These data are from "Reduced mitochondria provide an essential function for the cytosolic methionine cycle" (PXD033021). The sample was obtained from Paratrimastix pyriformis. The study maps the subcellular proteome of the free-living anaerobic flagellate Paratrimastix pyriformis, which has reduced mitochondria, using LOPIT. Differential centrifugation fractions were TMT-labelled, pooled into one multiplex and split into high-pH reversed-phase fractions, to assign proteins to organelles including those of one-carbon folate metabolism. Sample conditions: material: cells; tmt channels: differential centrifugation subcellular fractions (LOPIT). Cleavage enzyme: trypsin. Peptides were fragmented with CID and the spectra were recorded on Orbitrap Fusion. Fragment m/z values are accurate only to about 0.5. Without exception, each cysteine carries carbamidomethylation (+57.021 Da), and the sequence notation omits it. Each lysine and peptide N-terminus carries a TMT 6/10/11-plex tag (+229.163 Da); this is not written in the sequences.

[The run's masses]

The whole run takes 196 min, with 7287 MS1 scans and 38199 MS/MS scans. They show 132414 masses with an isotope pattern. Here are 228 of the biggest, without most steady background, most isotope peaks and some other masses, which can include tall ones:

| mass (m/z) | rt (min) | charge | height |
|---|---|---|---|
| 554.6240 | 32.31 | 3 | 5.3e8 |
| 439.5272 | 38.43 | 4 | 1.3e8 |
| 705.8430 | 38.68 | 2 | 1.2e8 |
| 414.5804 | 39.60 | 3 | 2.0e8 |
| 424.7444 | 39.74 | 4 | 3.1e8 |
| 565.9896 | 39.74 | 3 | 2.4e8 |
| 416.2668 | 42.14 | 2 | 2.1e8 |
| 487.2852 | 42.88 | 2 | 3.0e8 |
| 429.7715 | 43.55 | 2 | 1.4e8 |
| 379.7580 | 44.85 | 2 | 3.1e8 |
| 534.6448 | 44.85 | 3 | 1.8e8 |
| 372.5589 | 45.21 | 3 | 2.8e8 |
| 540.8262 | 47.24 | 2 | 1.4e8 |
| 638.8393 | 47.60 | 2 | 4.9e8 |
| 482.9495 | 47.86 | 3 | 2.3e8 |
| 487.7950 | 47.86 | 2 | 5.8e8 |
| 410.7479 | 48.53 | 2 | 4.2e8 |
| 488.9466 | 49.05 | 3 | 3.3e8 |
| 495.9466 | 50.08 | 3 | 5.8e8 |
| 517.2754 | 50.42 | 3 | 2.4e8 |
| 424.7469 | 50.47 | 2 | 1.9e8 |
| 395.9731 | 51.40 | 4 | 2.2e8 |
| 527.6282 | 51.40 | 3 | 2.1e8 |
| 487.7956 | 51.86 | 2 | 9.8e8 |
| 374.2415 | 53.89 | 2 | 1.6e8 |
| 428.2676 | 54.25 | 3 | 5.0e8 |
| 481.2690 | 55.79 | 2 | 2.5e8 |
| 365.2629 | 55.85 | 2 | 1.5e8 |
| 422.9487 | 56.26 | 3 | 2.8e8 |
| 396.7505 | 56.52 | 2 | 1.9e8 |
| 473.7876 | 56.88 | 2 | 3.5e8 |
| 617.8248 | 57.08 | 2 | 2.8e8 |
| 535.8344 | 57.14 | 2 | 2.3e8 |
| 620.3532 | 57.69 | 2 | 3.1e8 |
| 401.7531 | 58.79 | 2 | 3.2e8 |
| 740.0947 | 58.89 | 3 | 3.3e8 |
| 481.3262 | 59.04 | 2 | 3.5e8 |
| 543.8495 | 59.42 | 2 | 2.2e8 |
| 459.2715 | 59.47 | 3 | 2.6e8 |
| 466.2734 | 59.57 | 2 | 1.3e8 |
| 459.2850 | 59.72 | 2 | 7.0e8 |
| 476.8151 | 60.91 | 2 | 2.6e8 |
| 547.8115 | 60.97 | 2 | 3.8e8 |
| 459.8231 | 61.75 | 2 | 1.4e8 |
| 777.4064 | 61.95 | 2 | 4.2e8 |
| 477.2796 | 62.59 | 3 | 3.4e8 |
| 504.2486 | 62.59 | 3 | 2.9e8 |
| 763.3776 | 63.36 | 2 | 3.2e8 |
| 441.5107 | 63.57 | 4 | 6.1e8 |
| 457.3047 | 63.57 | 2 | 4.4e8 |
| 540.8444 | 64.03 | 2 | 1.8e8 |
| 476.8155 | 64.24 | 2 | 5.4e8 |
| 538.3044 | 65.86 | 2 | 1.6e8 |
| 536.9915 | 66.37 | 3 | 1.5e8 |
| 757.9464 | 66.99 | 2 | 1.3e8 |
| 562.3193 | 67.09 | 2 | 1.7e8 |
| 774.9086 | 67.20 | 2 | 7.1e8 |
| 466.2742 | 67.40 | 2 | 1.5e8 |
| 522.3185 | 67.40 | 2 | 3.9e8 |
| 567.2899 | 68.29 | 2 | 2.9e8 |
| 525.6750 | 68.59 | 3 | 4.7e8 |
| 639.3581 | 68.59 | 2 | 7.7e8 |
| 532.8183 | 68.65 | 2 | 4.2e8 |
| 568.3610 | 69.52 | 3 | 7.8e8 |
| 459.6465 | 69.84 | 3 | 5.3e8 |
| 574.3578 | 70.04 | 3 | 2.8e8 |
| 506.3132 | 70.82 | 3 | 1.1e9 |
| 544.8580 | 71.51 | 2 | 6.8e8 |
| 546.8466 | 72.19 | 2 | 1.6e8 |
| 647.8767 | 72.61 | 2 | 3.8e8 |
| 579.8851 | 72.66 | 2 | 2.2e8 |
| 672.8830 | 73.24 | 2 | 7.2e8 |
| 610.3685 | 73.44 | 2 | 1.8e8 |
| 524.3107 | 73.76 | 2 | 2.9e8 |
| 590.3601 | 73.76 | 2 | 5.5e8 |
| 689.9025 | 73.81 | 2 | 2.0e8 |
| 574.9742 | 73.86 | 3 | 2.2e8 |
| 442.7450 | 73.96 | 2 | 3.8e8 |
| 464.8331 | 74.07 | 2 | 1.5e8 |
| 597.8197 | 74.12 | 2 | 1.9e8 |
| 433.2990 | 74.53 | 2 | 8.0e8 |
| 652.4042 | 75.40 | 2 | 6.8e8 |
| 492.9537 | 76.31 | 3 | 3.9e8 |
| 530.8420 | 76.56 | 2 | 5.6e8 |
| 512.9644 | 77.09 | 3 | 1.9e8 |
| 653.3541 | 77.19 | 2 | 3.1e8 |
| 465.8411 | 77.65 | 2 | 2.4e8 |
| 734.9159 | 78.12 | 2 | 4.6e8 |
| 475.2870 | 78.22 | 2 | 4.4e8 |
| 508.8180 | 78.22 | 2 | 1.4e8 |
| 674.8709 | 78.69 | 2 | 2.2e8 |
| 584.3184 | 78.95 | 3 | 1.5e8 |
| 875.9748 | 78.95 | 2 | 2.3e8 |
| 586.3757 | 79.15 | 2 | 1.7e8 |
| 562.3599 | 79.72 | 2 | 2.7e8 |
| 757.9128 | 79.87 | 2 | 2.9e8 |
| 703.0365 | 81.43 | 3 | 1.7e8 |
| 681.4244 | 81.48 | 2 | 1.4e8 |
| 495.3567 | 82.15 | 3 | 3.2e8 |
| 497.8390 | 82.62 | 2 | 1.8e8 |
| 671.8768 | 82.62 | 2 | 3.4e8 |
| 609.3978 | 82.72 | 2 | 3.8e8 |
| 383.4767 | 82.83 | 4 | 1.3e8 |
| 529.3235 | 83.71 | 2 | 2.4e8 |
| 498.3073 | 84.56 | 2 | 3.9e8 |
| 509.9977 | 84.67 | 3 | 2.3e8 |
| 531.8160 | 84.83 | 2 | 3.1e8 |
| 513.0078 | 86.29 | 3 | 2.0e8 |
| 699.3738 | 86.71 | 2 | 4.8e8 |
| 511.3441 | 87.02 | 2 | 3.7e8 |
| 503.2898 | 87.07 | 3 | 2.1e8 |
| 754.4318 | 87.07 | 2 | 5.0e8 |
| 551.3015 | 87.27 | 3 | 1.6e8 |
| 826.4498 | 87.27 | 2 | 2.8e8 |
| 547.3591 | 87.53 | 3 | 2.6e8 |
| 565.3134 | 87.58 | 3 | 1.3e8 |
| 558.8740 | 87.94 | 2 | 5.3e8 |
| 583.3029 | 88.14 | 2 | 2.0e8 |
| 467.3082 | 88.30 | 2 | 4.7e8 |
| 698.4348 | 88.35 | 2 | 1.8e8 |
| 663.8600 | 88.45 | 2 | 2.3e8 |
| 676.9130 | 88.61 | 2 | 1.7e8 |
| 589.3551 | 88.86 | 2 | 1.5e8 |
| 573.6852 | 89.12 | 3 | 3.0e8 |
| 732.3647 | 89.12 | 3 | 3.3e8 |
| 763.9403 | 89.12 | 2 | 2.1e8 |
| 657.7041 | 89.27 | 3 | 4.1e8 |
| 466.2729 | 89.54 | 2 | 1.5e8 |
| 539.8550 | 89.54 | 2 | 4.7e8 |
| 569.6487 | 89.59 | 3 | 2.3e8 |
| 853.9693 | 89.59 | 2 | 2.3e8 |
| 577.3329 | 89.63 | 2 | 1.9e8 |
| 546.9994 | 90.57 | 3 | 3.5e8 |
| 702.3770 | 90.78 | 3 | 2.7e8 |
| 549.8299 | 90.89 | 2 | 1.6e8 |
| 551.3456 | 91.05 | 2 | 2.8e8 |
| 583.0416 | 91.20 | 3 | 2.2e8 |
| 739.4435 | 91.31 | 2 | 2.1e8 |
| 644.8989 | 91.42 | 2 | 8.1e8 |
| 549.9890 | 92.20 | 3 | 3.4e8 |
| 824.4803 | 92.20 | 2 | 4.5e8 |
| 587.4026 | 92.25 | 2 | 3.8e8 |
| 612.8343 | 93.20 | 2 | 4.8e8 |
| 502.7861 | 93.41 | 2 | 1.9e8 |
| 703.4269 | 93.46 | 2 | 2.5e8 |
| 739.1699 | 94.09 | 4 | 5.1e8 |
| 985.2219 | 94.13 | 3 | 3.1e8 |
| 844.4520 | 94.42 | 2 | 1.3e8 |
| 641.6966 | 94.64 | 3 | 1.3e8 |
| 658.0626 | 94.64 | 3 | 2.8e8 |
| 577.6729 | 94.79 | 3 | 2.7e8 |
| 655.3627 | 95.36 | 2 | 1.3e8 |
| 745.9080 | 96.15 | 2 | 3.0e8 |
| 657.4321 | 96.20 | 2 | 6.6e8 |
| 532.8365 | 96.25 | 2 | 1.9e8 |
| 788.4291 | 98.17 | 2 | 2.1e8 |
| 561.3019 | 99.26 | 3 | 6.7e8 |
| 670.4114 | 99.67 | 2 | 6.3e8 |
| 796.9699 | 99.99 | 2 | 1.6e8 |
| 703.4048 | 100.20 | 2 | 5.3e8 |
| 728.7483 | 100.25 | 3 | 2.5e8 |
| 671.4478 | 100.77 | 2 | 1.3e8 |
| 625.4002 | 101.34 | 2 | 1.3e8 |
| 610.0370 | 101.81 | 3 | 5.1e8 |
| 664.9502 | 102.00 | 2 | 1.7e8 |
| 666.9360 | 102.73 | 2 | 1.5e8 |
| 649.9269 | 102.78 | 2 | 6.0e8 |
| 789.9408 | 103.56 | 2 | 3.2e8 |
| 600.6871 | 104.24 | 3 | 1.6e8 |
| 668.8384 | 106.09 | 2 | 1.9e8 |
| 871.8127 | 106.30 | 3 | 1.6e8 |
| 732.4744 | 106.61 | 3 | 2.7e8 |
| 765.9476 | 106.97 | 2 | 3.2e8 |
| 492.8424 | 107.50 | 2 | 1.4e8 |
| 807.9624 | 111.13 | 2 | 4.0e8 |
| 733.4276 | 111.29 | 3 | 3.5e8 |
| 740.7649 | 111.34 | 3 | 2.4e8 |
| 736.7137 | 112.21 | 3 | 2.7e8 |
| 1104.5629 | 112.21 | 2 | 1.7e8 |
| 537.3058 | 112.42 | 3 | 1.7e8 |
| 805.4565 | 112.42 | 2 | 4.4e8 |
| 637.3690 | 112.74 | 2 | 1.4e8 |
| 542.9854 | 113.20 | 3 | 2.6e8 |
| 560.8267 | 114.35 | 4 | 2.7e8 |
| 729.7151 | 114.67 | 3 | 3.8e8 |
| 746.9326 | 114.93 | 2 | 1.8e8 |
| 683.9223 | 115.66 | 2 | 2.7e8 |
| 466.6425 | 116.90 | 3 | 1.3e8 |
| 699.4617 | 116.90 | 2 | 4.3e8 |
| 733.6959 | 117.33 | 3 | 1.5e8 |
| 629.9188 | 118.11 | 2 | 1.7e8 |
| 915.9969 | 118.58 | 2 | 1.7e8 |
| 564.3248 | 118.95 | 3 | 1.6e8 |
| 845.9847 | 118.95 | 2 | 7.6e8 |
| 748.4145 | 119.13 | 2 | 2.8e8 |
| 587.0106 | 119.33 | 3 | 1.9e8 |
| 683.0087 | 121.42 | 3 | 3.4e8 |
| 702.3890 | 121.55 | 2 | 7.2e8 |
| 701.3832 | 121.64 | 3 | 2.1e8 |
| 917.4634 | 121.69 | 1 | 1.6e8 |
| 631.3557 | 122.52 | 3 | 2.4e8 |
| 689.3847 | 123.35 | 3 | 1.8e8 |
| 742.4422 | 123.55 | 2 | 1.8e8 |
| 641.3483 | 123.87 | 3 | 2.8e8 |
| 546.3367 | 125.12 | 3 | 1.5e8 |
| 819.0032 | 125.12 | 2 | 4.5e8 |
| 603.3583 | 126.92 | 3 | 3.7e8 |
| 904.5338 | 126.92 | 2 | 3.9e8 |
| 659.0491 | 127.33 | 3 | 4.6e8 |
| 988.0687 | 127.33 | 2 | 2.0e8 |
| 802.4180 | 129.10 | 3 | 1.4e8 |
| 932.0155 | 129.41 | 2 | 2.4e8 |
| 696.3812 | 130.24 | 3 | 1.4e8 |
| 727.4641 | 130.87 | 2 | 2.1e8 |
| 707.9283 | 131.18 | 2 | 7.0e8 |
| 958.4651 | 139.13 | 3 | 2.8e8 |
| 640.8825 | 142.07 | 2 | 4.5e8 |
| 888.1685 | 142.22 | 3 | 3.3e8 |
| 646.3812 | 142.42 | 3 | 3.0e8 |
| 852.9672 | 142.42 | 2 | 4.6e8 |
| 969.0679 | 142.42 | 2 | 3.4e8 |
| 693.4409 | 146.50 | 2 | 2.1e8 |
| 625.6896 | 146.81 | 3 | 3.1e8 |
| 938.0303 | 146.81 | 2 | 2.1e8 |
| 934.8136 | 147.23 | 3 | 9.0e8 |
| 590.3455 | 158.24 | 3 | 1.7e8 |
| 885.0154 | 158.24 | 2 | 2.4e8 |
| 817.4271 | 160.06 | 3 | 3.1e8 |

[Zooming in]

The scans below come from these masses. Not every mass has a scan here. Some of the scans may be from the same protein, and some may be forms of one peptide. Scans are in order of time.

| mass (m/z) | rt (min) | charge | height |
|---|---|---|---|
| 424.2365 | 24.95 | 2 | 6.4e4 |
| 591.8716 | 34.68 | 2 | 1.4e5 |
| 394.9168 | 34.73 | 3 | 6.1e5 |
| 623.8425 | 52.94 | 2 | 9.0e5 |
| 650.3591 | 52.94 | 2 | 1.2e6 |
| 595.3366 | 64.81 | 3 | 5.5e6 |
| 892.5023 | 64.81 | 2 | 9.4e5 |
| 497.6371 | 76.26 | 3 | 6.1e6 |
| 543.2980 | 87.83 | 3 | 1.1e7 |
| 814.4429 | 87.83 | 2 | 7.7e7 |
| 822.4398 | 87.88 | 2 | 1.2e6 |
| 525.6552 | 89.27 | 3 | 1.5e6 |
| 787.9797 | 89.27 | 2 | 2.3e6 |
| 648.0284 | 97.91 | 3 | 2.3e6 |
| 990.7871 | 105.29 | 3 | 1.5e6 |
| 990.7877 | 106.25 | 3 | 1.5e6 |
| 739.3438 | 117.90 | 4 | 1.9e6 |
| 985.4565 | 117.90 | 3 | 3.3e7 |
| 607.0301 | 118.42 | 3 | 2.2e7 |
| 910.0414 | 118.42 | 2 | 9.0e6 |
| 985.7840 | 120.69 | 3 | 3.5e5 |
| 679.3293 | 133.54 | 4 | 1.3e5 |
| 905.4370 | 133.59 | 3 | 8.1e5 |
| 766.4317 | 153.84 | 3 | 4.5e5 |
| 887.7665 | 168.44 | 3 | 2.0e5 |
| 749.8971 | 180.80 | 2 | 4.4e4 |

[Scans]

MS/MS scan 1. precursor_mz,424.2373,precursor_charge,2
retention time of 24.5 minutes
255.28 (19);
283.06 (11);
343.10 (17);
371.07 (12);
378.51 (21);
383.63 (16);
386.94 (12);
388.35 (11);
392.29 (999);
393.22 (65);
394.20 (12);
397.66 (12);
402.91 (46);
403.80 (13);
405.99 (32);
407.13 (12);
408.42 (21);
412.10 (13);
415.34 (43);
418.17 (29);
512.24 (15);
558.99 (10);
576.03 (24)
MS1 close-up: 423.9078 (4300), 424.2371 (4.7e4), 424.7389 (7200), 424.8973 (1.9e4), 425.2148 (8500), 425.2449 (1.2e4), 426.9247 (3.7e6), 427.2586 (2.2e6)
Assigned peaks: nothing assigned
Best candidate: no reliable match

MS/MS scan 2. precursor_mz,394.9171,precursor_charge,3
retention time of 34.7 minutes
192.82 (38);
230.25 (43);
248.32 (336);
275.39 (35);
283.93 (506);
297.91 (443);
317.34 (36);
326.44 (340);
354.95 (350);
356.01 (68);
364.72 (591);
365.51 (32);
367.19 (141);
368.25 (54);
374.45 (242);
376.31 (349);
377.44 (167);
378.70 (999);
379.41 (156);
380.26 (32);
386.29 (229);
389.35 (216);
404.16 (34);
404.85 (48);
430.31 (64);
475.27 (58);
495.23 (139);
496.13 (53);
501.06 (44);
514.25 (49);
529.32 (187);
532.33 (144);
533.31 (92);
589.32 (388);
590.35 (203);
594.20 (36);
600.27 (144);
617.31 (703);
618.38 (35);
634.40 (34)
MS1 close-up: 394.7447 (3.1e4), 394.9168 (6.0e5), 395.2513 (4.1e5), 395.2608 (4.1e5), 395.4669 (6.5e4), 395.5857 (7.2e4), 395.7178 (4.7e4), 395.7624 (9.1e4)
Assigned peaks: 376.31 [y1 +K] | 475.27 [y2 +V] | 532.33 [y3 +G] | 589.32 [y4 +G] | 367.19 [b1 +H] | 495.23 [b2 +Q] | 248.32 [b2^2] | 594.20 [b3 +V] | 297.91 [b3^2] | 326.44 [b4^2 +G] | 354.95 [b5^2 +G] | 404.16 [b6^2 +V] | 496.13 [b2 M+1]
Best candidate: HQVGGVK
Reliability: 99%

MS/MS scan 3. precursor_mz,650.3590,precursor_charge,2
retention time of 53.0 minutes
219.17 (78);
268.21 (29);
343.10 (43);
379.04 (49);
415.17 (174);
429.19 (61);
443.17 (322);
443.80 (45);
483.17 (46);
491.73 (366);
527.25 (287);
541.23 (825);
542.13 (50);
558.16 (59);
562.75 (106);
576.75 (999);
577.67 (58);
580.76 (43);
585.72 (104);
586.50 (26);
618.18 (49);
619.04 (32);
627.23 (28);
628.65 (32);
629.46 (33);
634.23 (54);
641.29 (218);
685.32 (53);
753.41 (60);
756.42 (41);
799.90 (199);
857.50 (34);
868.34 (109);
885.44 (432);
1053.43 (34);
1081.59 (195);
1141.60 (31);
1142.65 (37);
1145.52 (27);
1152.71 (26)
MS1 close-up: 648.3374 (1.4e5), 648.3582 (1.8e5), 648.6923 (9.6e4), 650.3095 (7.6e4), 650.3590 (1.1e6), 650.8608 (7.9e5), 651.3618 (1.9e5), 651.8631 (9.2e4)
Assigned peaks: 219.17 [y2 +AE] | 415.17 [y4 +PV] | 685.32 [b4] | 756.42 [b5 +A] | 885.44 [b6 +E] | 443.17 [b6^2] | 491.73 [b7^2 +P] | 1081.59 [b8 +V] | 541.23 [b8^2] | 1152.71 [b9 +A] | 576.75 [b9^2] | 868.34 [b6-17] | 429.19 [a2] | 857.50 [a6] | 641.29 [precursor-18^2]
Best candidate: ARVEAEPVAE
Reliability: 90%

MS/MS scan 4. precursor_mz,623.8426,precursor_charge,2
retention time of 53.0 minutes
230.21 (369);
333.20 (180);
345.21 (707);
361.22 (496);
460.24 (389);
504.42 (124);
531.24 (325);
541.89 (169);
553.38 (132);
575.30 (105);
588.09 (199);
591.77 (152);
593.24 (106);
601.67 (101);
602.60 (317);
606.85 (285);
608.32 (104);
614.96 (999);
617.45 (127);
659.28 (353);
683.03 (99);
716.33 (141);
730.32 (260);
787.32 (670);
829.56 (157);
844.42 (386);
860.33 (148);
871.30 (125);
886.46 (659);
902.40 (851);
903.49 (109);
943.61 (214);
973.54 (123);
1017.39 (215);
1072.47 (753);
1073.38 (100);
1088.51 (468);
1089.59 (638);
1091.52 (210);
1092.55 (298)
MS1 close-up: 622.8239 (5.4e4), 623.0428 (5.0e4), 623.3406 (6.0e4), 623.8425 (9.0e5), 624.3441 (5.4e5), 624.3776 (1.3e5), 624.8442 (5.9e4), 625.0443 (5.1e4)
Assigned peaks: 716.33 [y6] | 787.32 [y7 +A] | 886.46 [y8 +V] | 361.22 [b1 +M] | 460.24 [b2 +V] | 531.24 [b3 +A] | 659.28 [b4 +Q] | 730.32 [b5 +A] | 844.42 [b6 +N] | 943.61 [b7 +V] | 1072.47 [b8 +E] | 333.20 [a1] | 614.96 [precursor-18^2] | 1073.38 [b8 M+1]
Best candidate: MVAQANVER
Reliability: 99%

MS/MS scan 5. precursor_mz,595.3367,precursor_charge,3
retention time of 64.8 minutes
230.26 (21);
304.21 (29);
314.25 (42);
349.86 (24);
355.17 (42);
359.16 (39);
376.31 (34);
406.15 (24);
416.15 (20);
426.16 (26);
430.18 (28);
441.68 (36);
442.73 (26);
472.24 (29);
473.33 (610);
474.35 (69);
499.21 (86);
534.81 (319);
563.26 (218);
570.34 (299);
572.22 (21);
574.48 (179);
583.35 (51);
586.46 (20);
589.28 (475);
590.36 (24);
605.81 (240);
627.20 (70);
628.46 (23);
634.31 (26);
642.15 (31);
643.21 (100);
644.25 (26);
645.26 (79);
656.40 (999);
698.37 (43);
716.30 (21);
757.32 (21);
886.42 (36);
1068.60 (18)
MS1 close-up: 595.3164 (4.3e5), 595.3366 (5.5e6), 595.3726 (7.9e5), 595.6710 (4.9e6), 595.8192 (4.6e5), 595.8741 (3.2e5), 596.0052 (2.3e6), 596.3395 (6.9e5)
Assigned peaks: 376.31 [y1 +K] | 473.33 [y2 +P] | 574.48 [y3 +T] | 645.26 [y4 +A] | 716.30 [y5 +A] | 572.22 [b4] | 643.21 [b5 +A] | 406.15 [b7^2 +PA] | 441.68 [b8^2 +A] | 499.21 [b9^2 +D] | 1068.60 [b10 +A] | 534.81 [b10^2] | 570.34 [b11^2 +A] | 605.81 [b12^2 +A] | 656.40 [b13^2 +T] | 628.46 [y4-17] | 563.26 [y10-17^2] | 589.28 [precursor-18^3] | 474.35 [y2 M+1] | 644.25 [b5 M+1]
Best candidate: AAAEAPAADAAATPK
Reliability: 99%

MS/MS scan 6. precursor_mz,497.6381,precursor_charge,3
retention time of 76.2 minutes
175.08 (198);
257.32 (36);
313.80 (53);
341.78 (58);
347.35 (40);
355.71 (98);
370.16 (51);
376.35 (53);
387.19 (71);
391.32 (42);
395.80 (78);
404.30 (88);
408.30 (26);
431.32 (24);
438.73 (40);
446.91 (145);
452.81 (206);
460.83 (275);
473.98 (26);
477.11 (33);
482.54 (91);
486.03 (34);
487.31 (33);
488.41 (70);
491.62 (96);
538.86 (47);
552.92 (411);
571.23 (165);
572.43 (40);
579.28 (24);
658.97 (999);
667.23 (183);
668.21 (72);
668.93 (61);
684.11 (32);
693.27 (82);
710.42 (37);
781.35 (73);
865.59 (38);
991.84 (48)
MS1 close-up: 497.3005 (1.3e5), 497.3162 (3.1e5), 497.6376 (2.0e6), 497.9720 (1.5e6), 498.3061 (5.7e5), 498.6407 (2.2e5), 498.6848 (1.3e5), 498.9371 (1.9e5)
Assigned peaks: 175.08 [y1 +R] | 387.19 [y3 +PD] | 571.23 [y5 +AI] | 781.35 [y7 +PL] | 391.32 [y7^2] | 710.42 [b4] | 355.71 [b4^2] | 404.30 [b5^2 +P] | 460.83 [b6^2 +L] | 552.92 [b8^2 +AI] | 658.97 [b10^2 +PD] | 370.16 [y3-17] | 579.28 [b3-17] | 693.27 [b4-17] | 487.31 [b7-18^2] | 491.62 [precursor-18^3] | 572.43 [y5 M+1]
Best candidate: RPLNPLAIPDR
Reliability: 99%

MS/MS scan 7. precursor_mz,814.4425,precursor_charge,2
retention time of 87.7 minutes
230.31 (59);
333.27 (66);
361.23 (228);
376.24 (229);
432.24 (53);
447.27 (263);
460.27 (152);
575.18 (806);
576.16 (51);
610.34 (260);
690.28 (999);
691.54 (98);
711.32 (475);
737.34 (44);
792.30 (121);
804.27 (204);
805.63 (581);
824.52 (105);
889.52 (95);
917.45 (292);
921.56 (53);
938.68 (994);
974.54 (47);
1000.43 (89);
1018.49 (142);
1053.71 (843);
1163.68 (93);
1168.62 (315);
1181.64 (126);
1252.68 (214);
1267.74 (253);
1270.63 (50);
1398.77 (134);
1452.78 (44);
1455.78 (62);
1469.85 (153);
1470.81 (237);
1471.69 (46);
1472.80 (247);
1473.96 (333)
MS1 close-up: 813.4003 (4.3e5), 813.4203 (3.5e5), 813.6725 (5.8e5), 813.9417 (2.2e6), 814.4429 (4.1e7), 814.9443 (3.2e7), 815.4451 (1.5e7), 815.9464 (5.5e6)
Assigned peaks: 376.24 [y1 +K] | 447.27 [y2 +A] | 610.34 [y3 +Y] | 711.32 [y4 +T] | 824.52 [y5 +I] | 938.68 [y6 +N] | 1053.71 [y7 +D] | 1168.62 [y8 +D] | 1267.74 [y9 +V] | 361.23 [b1 +M] | 460.27 [b2 +V] | 575.18 [b3 +D] | 690.28 [b4 +D] | 804.27 [b5 +N] | 917.45 [b6 +I] | 1018.49 [b7 +T] | 1181.64 [b8 +Y] | 1252.68 [b9 +A] | 921.56 [y6-17] | 1000.43 [b7-18] | 1163.68 [b8-18] | 333.27 [a1] | 432.24 [a2] | 889.52 [a6] | 805.63 [precursor-18^2] | 576.16 [b3 M+1]
Best candidate: MVDDNITYAK
Reliability: 99%

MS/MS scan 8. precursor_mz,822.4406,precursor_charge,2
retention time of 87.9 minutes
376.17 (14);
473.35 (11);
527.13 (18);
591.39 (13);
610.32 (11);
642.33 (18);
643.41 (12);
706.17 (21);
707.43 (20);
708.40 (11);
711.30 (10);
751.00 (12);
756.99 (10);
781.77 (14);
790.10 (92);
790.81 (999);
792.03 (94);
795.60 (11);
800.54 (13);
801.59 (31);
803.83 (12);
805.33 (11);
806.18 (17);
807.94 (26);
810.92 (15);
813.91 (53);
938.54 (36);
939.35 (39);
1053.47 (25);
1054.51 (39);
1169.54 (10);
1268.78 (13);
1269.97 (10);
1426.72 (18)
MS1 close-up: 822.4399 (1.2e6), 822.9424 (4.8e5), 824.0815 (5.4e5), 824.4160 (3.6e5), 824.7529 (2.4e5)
Compared with scan 7, this peptide measures about 16.00 Da heavier. Shared peaks include scan 7's y6 and y7. Shifted by that mass: scan 7's b4 to 706.17.
Assigned peaks: 938.54 [y6] | 1053.47 [y7 +D] | 706.17 [b4]
Best candidate: M[Oxidation]VDDNITYAK
Reliability: 90%

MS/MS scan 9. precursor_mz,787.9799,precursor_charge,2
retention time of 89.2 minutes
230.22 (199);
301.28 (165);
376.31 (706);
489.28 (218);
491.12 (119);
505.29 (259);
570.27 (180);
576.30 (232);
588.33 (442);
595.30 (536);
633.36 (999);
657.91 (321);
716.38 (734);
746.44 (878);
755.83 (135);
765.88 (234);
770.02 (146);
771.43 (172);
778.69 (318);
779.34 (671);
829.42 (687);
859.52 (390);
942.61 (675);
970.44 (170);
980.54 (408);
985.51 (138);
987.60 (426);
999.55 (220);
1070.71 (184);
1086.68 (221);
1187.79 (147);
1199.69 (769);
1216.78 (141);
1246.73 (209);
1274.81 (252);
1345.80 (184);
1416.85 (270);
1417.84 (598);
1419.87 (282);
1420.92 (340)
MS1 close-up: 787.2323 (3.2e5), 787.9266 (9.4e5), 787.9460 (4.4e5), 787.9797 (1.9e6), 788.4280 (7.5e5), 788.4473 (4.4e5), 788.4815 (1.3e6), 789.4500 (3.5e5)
Assigned peaks: 376.31 [y1 +K] | 505.29 [y2 +E] | 576.30 [y3 +A] | 633.36 [y4 +G] | 746.44 [y5 +L] | 859.52 [y6 +I] | 987.60 [y7 +Q] | 1086.68 [y8 +V] | 1187.79 [y9 +T] | 1274.81 [y10 +S] | 301.28 [b1 +A] | 489.28 [b3 +ST] | 588.33 [b4 +V] | 716.38 [b5 +Q] | 829.42 [b6 +I] | 942.61 [b7 +L] | 999.55 [b8 +G] | 1070.71 [b9 +A] | 1199.69 [b10 +E] | 570.27 [b4-18] | 779.34 [precursor-18^2]
Best candidate: ASTVQILGAEK
Reliability: 99%

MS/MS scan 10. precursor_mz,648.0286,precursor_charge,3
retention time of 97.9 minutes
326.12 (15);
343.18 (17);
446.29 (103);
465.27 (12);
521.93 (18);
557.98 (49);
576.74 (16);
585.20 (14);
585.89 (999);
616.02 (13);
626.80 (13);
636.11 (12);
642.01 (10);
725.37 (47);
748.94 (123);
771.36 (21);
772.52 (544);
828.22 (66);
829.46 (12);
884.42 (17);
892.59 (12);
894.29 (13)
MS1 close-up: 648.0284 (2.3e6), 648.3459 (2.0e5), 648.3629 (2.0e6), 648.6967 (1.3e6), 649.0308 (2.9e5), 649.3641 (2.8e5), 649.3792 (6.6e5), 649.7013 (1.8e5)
Assigned peaks: 446.29 [y4] | 585.89 [y10^2] | 772.52 [b5] | 557.98 [b7^2 +WR] | 748.94 [b11^2]
Best candidate: TVQVDWRPAVDASLR
Reliability: 90%

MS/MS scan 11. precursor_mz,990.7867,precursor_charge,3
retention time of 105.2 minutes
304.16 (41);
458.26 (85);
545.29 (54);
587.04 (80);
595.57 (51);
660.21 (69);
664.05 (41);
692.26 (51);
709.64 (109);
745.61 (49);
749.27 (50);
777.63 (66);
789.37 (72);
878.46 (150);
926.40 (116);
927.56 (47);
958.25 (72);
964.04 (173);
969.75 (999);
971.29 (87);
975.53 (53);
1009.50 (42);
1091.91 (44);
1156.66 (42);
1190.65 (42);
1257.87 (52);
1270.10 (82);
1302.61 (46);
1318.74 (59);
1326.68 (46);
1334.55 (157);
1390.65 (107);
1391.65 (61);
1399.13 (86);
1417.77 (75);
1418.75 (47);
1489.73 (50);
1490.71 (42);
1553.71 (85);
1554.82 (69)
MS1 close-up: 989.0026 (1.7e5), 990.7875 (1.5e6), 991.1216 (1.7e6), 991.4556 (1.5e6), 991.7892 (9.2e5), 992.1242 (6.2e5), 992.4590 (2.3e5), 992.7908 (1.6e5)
Assigned peaks: 304.16 [y2 +ER] | 789.37 [y6] | 926.40 [y7 +H] | 1390.65 [y11] | 1553.71 [y12 +Y] | 458.26 [b2 +ID] | 545.29 [b3 +S] | 749.27 [b5 +FG] | 878.46 [b6 +E] | 1190.65 [b9 +NPT] | 1318.74 [b10 +Q] | 1417.77 [b11 +V] | 709.64 [b11^2] | 1334.55 [b21^2] | 975.53 [b7-17] | 927.56 [y7 M+1] | 1391.65 [y11 M+1] | 1418.75 [b11 M+1] | 1554.82 [y12 M+1]
Best candidate: IDSFGENPTQVYGEM[Oxidation]MHEQVEER
Reliability: 55%
Alternatives: IDSFGENPTQVYGEMM[Oxidation]HEQVEER, 40%
The site of the modification is ambiguous.

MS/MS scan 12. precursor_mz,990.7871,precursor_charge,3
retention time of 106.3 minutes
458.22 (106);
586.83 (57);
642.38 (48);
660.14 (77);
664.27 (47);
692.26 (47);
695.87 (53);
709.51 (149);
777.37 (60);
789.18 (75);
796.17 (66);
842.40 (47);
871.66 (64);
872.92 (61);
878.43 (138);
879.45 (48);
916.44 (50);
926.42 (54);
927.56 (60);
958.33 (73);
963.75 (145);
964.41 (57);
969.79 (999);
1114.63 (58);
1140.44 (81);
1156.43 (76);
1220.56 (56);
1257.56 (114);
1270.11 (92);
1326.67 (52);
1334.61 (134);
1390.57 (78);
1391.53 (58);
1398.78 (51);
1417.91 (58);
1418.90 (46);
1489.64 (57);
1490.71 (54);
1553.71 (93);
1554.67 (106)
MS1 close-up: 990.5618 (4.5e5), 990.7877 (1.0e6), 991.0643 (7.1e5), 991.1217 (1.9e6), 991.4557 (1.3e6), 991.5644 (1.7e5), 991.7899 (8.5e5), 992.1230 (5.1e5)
Assigned peaks: 789.18 [y6] | 926.42 [y7 +H] | 1390.57 [y11] | 695.87 [y11^2] | 1553.71 [y12 +Y] | 777.37 [y12^2] | 1140.44 [y19^2] | 458.22 [b2 +ID] | 692.26 [b4 +SF] | 878.43 [b6 +GE] | 709.51 [b11^2] | 1398.78 [b22^2] | 642.38 [y5-18] | 879.45 [b6 M+1] | 1391.53 [y11 M+1] | 1554.67 [y12 M+1]
Best candidate: IDSFGENPTQVYGEM[Oxidation]MHEQVEER
Reliability: 50%
Alternatives: IDSFGENPTQVYGEMM[Oxidation]HEQVEER, 40%
The site of the modification is ambiguous.

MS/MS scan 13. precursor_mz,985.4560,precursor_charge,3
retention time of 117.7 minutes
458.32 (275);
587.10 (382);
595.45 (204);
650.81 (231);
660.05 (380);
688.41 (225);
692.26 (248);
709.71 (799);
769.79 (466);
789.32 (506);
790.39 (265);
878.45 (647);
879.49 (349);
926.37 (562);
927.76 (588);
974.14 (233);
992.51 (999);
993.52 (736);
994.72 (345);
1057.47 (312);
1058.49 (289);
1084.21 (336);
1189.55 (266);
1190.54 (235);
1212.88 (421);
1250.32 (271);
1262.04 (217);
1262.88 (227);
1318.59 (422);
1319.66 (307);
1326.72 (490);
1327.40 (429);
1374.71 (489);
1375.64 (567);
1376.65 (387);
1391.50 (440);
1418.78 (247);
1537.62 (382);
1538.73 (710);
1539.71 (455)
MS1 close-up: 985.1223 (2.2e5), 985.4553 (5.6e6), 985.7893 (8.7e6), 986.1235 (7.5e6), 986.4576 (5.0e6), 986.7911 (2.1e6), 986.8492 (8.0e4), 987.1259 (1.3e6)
Assigned peaks: 789.32 [y6] | 926.37 [y7 +H] | 1057.47 [y8 +M] | 1537.62 [y12] | 769.79 [y12^2] | 458.32 [b2 +ID] | 692.26 [b4 +SF] | 878.45 [b6 +GE] | 992.51 [b7 +N] | 1318.59 [b10 +PTQ] | 709.71 [b11^2 +V] | 1262.04 [b20^2] | 790.39 [y6 M+1] | 879.49 [b6 M+1] | 993.52 [b7 M+1] | 1319.66 [b10 M+1]
Best candidate: IDSFGENPTQVYGEMMHEQVEER
Reliability: 99%

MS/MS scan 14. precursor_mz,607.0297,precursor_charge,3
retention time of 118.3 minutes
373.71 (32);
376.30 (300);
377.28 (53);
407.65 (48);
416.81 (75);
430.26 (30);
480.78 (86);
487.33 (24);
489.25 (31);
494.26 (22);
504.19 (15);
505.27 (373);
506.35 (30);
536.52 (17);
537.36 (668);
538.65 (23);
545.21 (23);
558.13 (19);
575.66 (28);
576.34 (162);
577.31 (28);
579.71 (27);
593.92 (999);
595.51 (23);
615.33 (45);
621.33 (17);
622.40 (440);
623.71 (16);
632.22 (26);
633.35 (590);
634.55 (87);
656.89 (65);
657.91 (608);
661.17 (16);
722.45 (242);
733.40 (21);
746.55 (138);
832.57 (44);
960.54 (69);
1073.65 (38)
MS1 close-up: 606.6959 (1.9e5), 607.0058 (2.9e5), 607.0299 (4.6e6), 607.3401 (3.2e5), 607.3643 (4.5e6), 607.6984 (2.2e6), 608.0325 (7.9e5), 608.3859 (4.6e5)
Relative to scan 9, this peptide measures about 244.12 Da heavier. Shared peaks include scan 9's y1, y2, y3, y4 and y5. Moved by the same mass: scan 9's b1 to 545.21 (b3 here), b3 to 733.40 (b5 here), b4 to 832.57 (b6 here), b5 to 960.54 (b7 here), b6 to 1073.65 (b8 here).
Assigned peaks: 376.30 [y1 +K] | 505.27 [y2 +E] | 576.34 [y3 +A] | 633.35 [y4 +G] | 746.55 [y5 +L] | 373.71 [y5^2] | 430.26 [y6^2 +I] | 494.26 [y7^2 +Q] | 377.28 [b1 +F] | 545.21 [b3 +PA] | 733.40 [b5 +ST] | 832.57 [b6 +V] | 416.81 [b6^2] | 960.54 [b7 +Q] | 480.78 [b7^2] | 1073.65 [b8 +I] | 537.36 [b8^2] | 593.92 [b9^2 +L] | 622.40 [b10^2 +G] | 657.91 [b11^2 +A] | 487.33 [y2-18] | 506.35 [y2 M+1] | 577.31 [y3 M+1]
Best candidate: FPASTVQILGAEK
Reliability: 99%

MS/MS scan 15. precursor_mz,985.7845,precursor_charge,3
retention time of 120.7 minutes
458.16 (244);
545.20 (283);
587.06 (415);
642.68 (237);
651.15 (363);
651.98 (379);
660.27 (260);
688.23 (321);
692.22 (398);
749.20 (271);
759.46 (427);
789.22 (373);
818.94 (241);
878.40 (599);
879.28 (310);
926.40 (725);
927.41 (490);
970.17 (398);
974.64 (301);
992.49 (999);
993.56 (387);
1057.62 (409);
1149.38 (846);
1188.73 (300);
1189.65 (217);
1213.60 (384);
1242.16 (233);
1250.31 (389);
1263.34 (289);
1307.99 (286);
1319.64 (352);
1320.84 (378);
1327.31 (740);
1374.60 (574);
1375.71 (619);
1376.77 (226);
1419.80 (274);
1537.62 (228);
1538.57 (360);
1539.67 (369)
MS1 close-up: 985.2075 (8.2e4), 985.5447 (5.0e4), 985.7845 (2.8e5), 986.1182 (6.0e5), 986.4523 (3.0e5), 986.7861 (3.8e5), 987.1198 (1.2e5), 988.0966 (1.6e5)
Against scan 13, this peptide measures about 0.99 Da heavier. Recurring here: scan 13's b2, b4, b6, b7, y6, y7, y8 and y12.
Assigned peaks: 660.27 [y5] | 789.22 [y6 +E] | 926.40 [y7 +H] | 1057.62 [y8 +M] | 1374.60 [y11 +GEM] | 688.23 [y11^2] | 1537.62 [y12 +Y] | 818.94 [y13^2 +V] | 458.16 [b2 +ID] | 545.20 [b3 +S] | 692.22 [b4 +F] | 878.40 [b6 +GE] | 992.49 [b7 +N] | 1319.64 [b10 +PTQ[Deamidated]] | 879.28 [b6 M+1] | 927.41 [y7 M+1] | 993.56 [b7 M+1] | 1375.71 [y11 M+1]
Best candidate: IDSFGENPTQ[Deamidated]VYGEMMHEQVEER
Reliability: 65%
Alternatives: IDSFGEN[Deamidated]PTQVYGEMMHEQVEER, 30%
The site of the modification is ambiguous.

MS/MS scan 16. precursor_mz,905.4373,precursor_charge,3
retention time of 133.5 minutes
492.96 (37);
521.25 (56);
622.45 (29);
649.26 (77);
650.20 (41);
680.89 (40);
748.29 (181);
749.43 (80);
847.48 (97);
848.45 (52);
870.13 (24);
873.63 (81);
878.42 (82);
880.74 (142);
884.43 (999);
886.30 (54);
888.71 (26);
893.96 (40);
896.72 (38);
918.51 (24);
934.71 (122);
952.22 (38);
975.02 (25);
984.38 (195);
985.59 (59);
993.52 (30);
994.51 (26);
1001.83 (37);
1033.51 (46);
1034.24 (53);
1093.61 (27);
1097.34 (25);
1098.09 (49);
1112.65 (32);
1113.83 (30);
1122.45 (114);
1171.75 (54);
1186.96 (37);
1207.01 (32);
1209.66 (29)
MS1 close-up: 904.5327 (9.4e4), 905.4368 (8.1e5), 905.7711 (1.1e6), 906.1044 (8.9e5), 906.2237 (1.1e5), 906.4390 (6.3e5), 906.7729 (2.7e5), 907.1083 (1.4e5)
Assigned peaks: 521.25 [y4] | 649.26 [y5 +Q] | 748.29 [y6 +V] | 847.48 [y7 +V] | 1112.65 [y9 +QH] | 622.45 [y10^2 +M] | 993.52 [b7] | 1209.66 [b9 +SE] | 934.71 [b14^2] | 1033.51 [b16^2 +VV] | 984.38 [y8 or b15^2] | 650.20 [y5 M+1] | 749.43 [y6 M+1] | 848.45 [y7 M+1]
Best candidate: ISMGFDLSEM[Oxidation]DMQHVVQFAQR
Reliability: 85%
Alternatives: ISMGFDLSEMDM[Oxidation]QHVVQFAQR, 15%
The site of the modification is ambiguous.

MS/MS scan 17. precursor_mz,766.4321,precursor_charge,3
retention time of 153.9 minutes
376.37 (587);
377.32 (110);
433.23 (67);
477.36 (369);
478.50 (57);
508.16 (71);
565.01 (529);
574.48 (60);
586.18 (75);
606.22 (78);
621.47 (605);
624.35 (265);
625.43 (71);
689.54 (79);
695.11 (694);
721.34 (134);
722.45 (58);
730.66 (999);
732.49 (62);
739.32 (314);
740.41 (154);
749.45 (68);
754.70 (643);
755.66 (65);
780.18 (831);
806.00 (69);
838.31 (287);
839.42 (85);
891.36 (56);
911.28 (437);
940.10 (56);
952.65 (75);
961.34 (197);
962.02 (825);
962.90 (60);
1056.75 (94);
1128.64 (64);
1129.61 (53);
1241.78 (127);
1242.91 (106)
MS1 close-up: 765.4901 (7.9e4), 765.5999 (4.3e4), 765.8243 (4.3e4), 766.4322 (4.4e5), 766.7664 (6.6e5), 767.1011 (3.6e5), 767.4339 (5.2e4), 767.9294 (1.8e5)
Assigned peaks: 376.37 [y1 +K] | 477.36 [y2 +T] | 624.35 [y3 +F] | 739.32 [y4 +D] | 838.31 [y5 +V] | 1056.75 [y7 +FA] | 749.45 [y11^2] | 508.16 [b8^2] | 1128.64 [b9 +L] | 565.01 [b9^2] | 1241.78 [b10 +I] | 621.47 [b10^2] | 695.11 [b11^2 +F] | 730.66 [b12^2 +A] | 780.18 [b13^2 +V] | 911.28 [b15^2 +DF] | 952.65 [b16-18^2] | 721.34 [b12-18^2 or y4-18] | 961.34 [y16-18^2 or b16^2] | 377.32 [y1 M+1] | 478.50 [y2 M+1] | 625.43 [y3 M+1] | 740.41 [y4 M+1] | 839.42 [y5 M+1] | 1129.61 [b9 M+1] | 1242.91 [b10 M+1]
Best candidate: EAGLEASQLIFAVDFTK
Reliability: 99%

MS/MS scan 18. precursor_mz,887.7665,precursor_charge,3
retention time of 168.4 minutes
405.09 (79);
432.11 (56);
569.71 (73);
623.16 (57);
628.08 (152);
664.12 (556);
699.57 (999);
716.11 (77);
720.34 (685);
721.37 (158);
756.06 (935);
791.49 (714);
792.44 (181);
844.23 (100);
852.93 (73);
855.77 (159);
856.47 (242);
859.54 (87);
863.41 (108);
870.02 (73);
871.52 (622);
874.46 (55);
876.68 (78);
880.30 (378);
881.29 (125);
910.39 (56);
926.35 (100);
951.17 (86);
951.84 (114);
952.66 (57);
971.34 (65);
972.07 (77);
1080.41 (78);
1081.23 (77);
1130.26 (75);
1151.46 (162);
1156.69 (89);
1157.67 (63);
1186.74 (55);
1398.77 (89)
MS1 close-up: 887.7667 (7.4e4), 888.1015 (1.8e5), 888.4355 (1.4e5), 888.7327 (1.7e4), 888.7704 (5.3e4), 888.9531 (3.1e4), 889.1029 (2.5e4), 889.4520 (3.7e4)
Assigned peaks: 405.09 [y3 +DDR] | 623.16 [y5 +AF] | 720.34 [y6 +P] | 880.30 [y7 +C] | 951.17 [y8 +A] | 1080.41 [y9 +E] | 1151.46 [y10 +A] | 432.11 [b2 +SD] | 1156.69 [b9] | 664.12 [b11^2 +VA] | 699.57 [b12^2 +A] | 756.06 [b13^2 +L] | 791.49 [b14^2 +A] | 855.77 [b15^2 +E] | 971.34 [b17^2 +AC] | 1186.74 [b21^2] | 863.41 [y7-17] | 721.37 [y6 M+1] | 881.29 [y7 M+1] | 1157.67 [b9 M+1]
Best candidate: SDPPSAWSVVAALAEACPAFDDR
Reliability: 90%

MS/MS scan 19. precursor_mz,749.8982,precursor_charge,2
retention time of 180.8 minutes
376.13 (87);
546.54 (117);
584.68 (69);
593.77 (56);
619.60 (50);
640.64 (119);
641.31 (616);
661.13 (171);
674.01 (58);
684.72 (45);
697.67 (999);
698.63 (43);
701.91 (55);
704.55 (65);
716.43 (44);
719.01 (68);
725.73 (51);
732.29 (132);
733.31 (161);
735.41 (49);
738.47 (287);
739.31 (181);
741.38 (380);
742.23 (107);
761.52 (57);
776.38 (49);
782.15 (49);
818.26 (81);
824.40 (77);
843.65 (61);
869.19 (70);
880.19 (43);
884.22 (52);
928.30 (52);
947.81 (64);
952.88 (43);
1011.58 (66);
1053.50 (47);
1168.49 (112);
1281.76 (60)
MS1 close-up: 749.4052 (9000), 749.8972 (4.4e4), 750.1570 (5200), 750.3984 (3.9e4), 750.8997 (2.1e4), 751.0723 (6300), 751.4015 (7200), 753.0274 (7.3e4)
Assigned peaks: nothing assigned
Best candidate: no peptide assigned

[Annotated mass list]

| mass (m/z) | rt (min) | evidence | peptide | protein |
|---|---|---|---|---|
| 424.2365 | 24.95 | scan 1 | unknown | - |
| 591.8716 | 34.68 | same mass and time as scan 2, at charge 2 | HQVGGVK | Carbohydrate-binding family 6 protein (A0ABQ8UME9) |
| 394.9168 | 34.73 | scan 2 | HQVGGVK | Carbohydrate-binding family 6 protein (A0ABQ8UME9) |
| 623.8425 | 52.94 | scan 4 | MVAQANVER | E3 ubiquitin-protein ligase RGLG4 (A0ABQ8U5C4) |
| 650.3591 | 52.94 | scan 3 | ARVEAEPVAE | Nucleolar protein 56 (A0ABQ8UBD6) |
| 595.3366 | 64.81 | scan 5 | AAAEAPAADAAATPK | Nucleolar protein 56 (A0ABQ8UBD6) |
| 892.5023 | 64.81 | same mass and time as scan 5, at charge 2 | AAAEAPAADAAATPK | Nucleolar protein 56 (A0ABQ8UBD6) |
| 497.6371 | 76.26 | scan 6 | RPLNPLAIPDR | E3 ubiquitin-protein ligase RGLG4 (A0ABQ8U5C4) |
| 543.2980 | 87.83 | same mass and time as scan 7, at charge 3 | MVDDNITYAK | Nucleolar protein 56 (A0ABQ8UBD6) |
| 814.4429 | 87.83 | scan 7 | MVDDNITYAK | Nucleolar protein 56 (A0ABQ8UBD6) |
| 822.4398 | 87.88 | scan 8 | M[Oxidation]VDDNITYAK | Nucleolar protein 56 (A0ABQ8UBD6) |
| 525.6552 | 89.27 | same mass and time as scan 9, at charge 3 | ASTVQILGAEK | Nucleolar protein 56 (A0ABQ8UBD6) |
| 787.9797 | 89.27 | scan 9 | ASTVQILGAEK | Nucleolar protein 56 (A0ABQ8UBD6) |
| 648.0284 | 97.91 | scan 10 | TVQVDWRPAVDASLR | Carbohydrate-binding family 6 protein (A0ABQ8UME9) |
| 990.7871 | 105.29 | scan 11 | IDSFGENPTQVYGEM[Oxidation]MHEQVEER (site uncertain) | Nucleolar protein 56 (A0ABQ8UBD6) |
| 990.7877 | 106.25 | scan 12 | IDSFGENPTQVYGEM[Oxidation]MHEQVEER (site uncertain) | Nucleolar protein 56 (A0ABQ8UBD6) |
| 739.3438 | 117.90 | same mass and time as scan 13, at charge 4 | IDSFGENPTQVYGEMMHEQVEER | Nucleolar protein 56 (A0ABQ8UBD6) |
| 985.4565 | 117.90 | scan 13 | IDSFGENPTQVYGEMMHEQVEER | Nucleolar protein 56 (A0ABQ8UBD6) |
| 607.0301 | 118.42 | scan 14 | FPASTVQILGAEK | Nucleolar protein 56 (A0ABQ8UBD6) |
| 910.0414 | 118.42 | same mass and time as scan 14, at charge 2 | FPASTVQILGAEK | Nucleolar protein 56 (A0ABQ8UBD6) |
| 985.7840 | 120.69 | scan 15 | IDSFGENPTQ[Deamidated]VYGEMMHEQVEER (site uncertain) | Nucleolar protein 56 (A0ABQ8UBD6) |
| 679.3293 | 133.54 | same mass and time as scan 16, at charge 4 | ISMGFDLSEM[Oxidation]DMQHVVQFAQR (site uncertain) | Nucleolar protein 56 (A0ABQ8UBD6) |
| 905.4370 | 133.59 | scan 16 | ISMGFDLSEM[Oxidation]DMQHVVQFAQR (site uncertain) | Nucleolar protein 56 (A0ABQ8UBD6) |
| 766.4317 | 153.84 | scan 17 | EAGLEASQLIFAVDFTK | E3 ubiquitin-protein ligase RGLG4 (A0ABQ8U5C4) |
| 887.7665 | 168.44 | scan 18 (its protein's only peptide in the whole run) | SDPPSAWSVVAALAEACPAFDDR | Queuosine 5'-phosphate N-glycosylase/hydrolase (A0ABQ8UF12) (rests on one peptide) |
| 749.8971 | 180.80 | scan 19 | unknown | - |

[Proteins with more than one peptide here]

- Scans 2 and 10: 2 peptides of Carbohydrate-binding family 6 protein (PAPYR_5416, A0ABQ8UME9). These scans cover residues 217-223 and 283-297 of its 839 residues.
- Scans 3, 5, 7, 8, 9, 11, 12, 13, 14, 15 and 16: 7 peptides of Nucleolar protein 56 (PAPYR_10545, A0ABQ8UBD6). These scans cover residues 1018-1027, 1065-1085, 1136-1148, 1197-1219, 1250-1264 and 1313-1322 of its 1322 residues.
- Scans 4, 6 and 17: 3 peptides of E3 ubiquitin-protein ligase RGLG4 (PAPYR_10711, A0ABQ8U5C4). These scans cover residues 12-22, 35-51 and 229-237 of its 311 residues.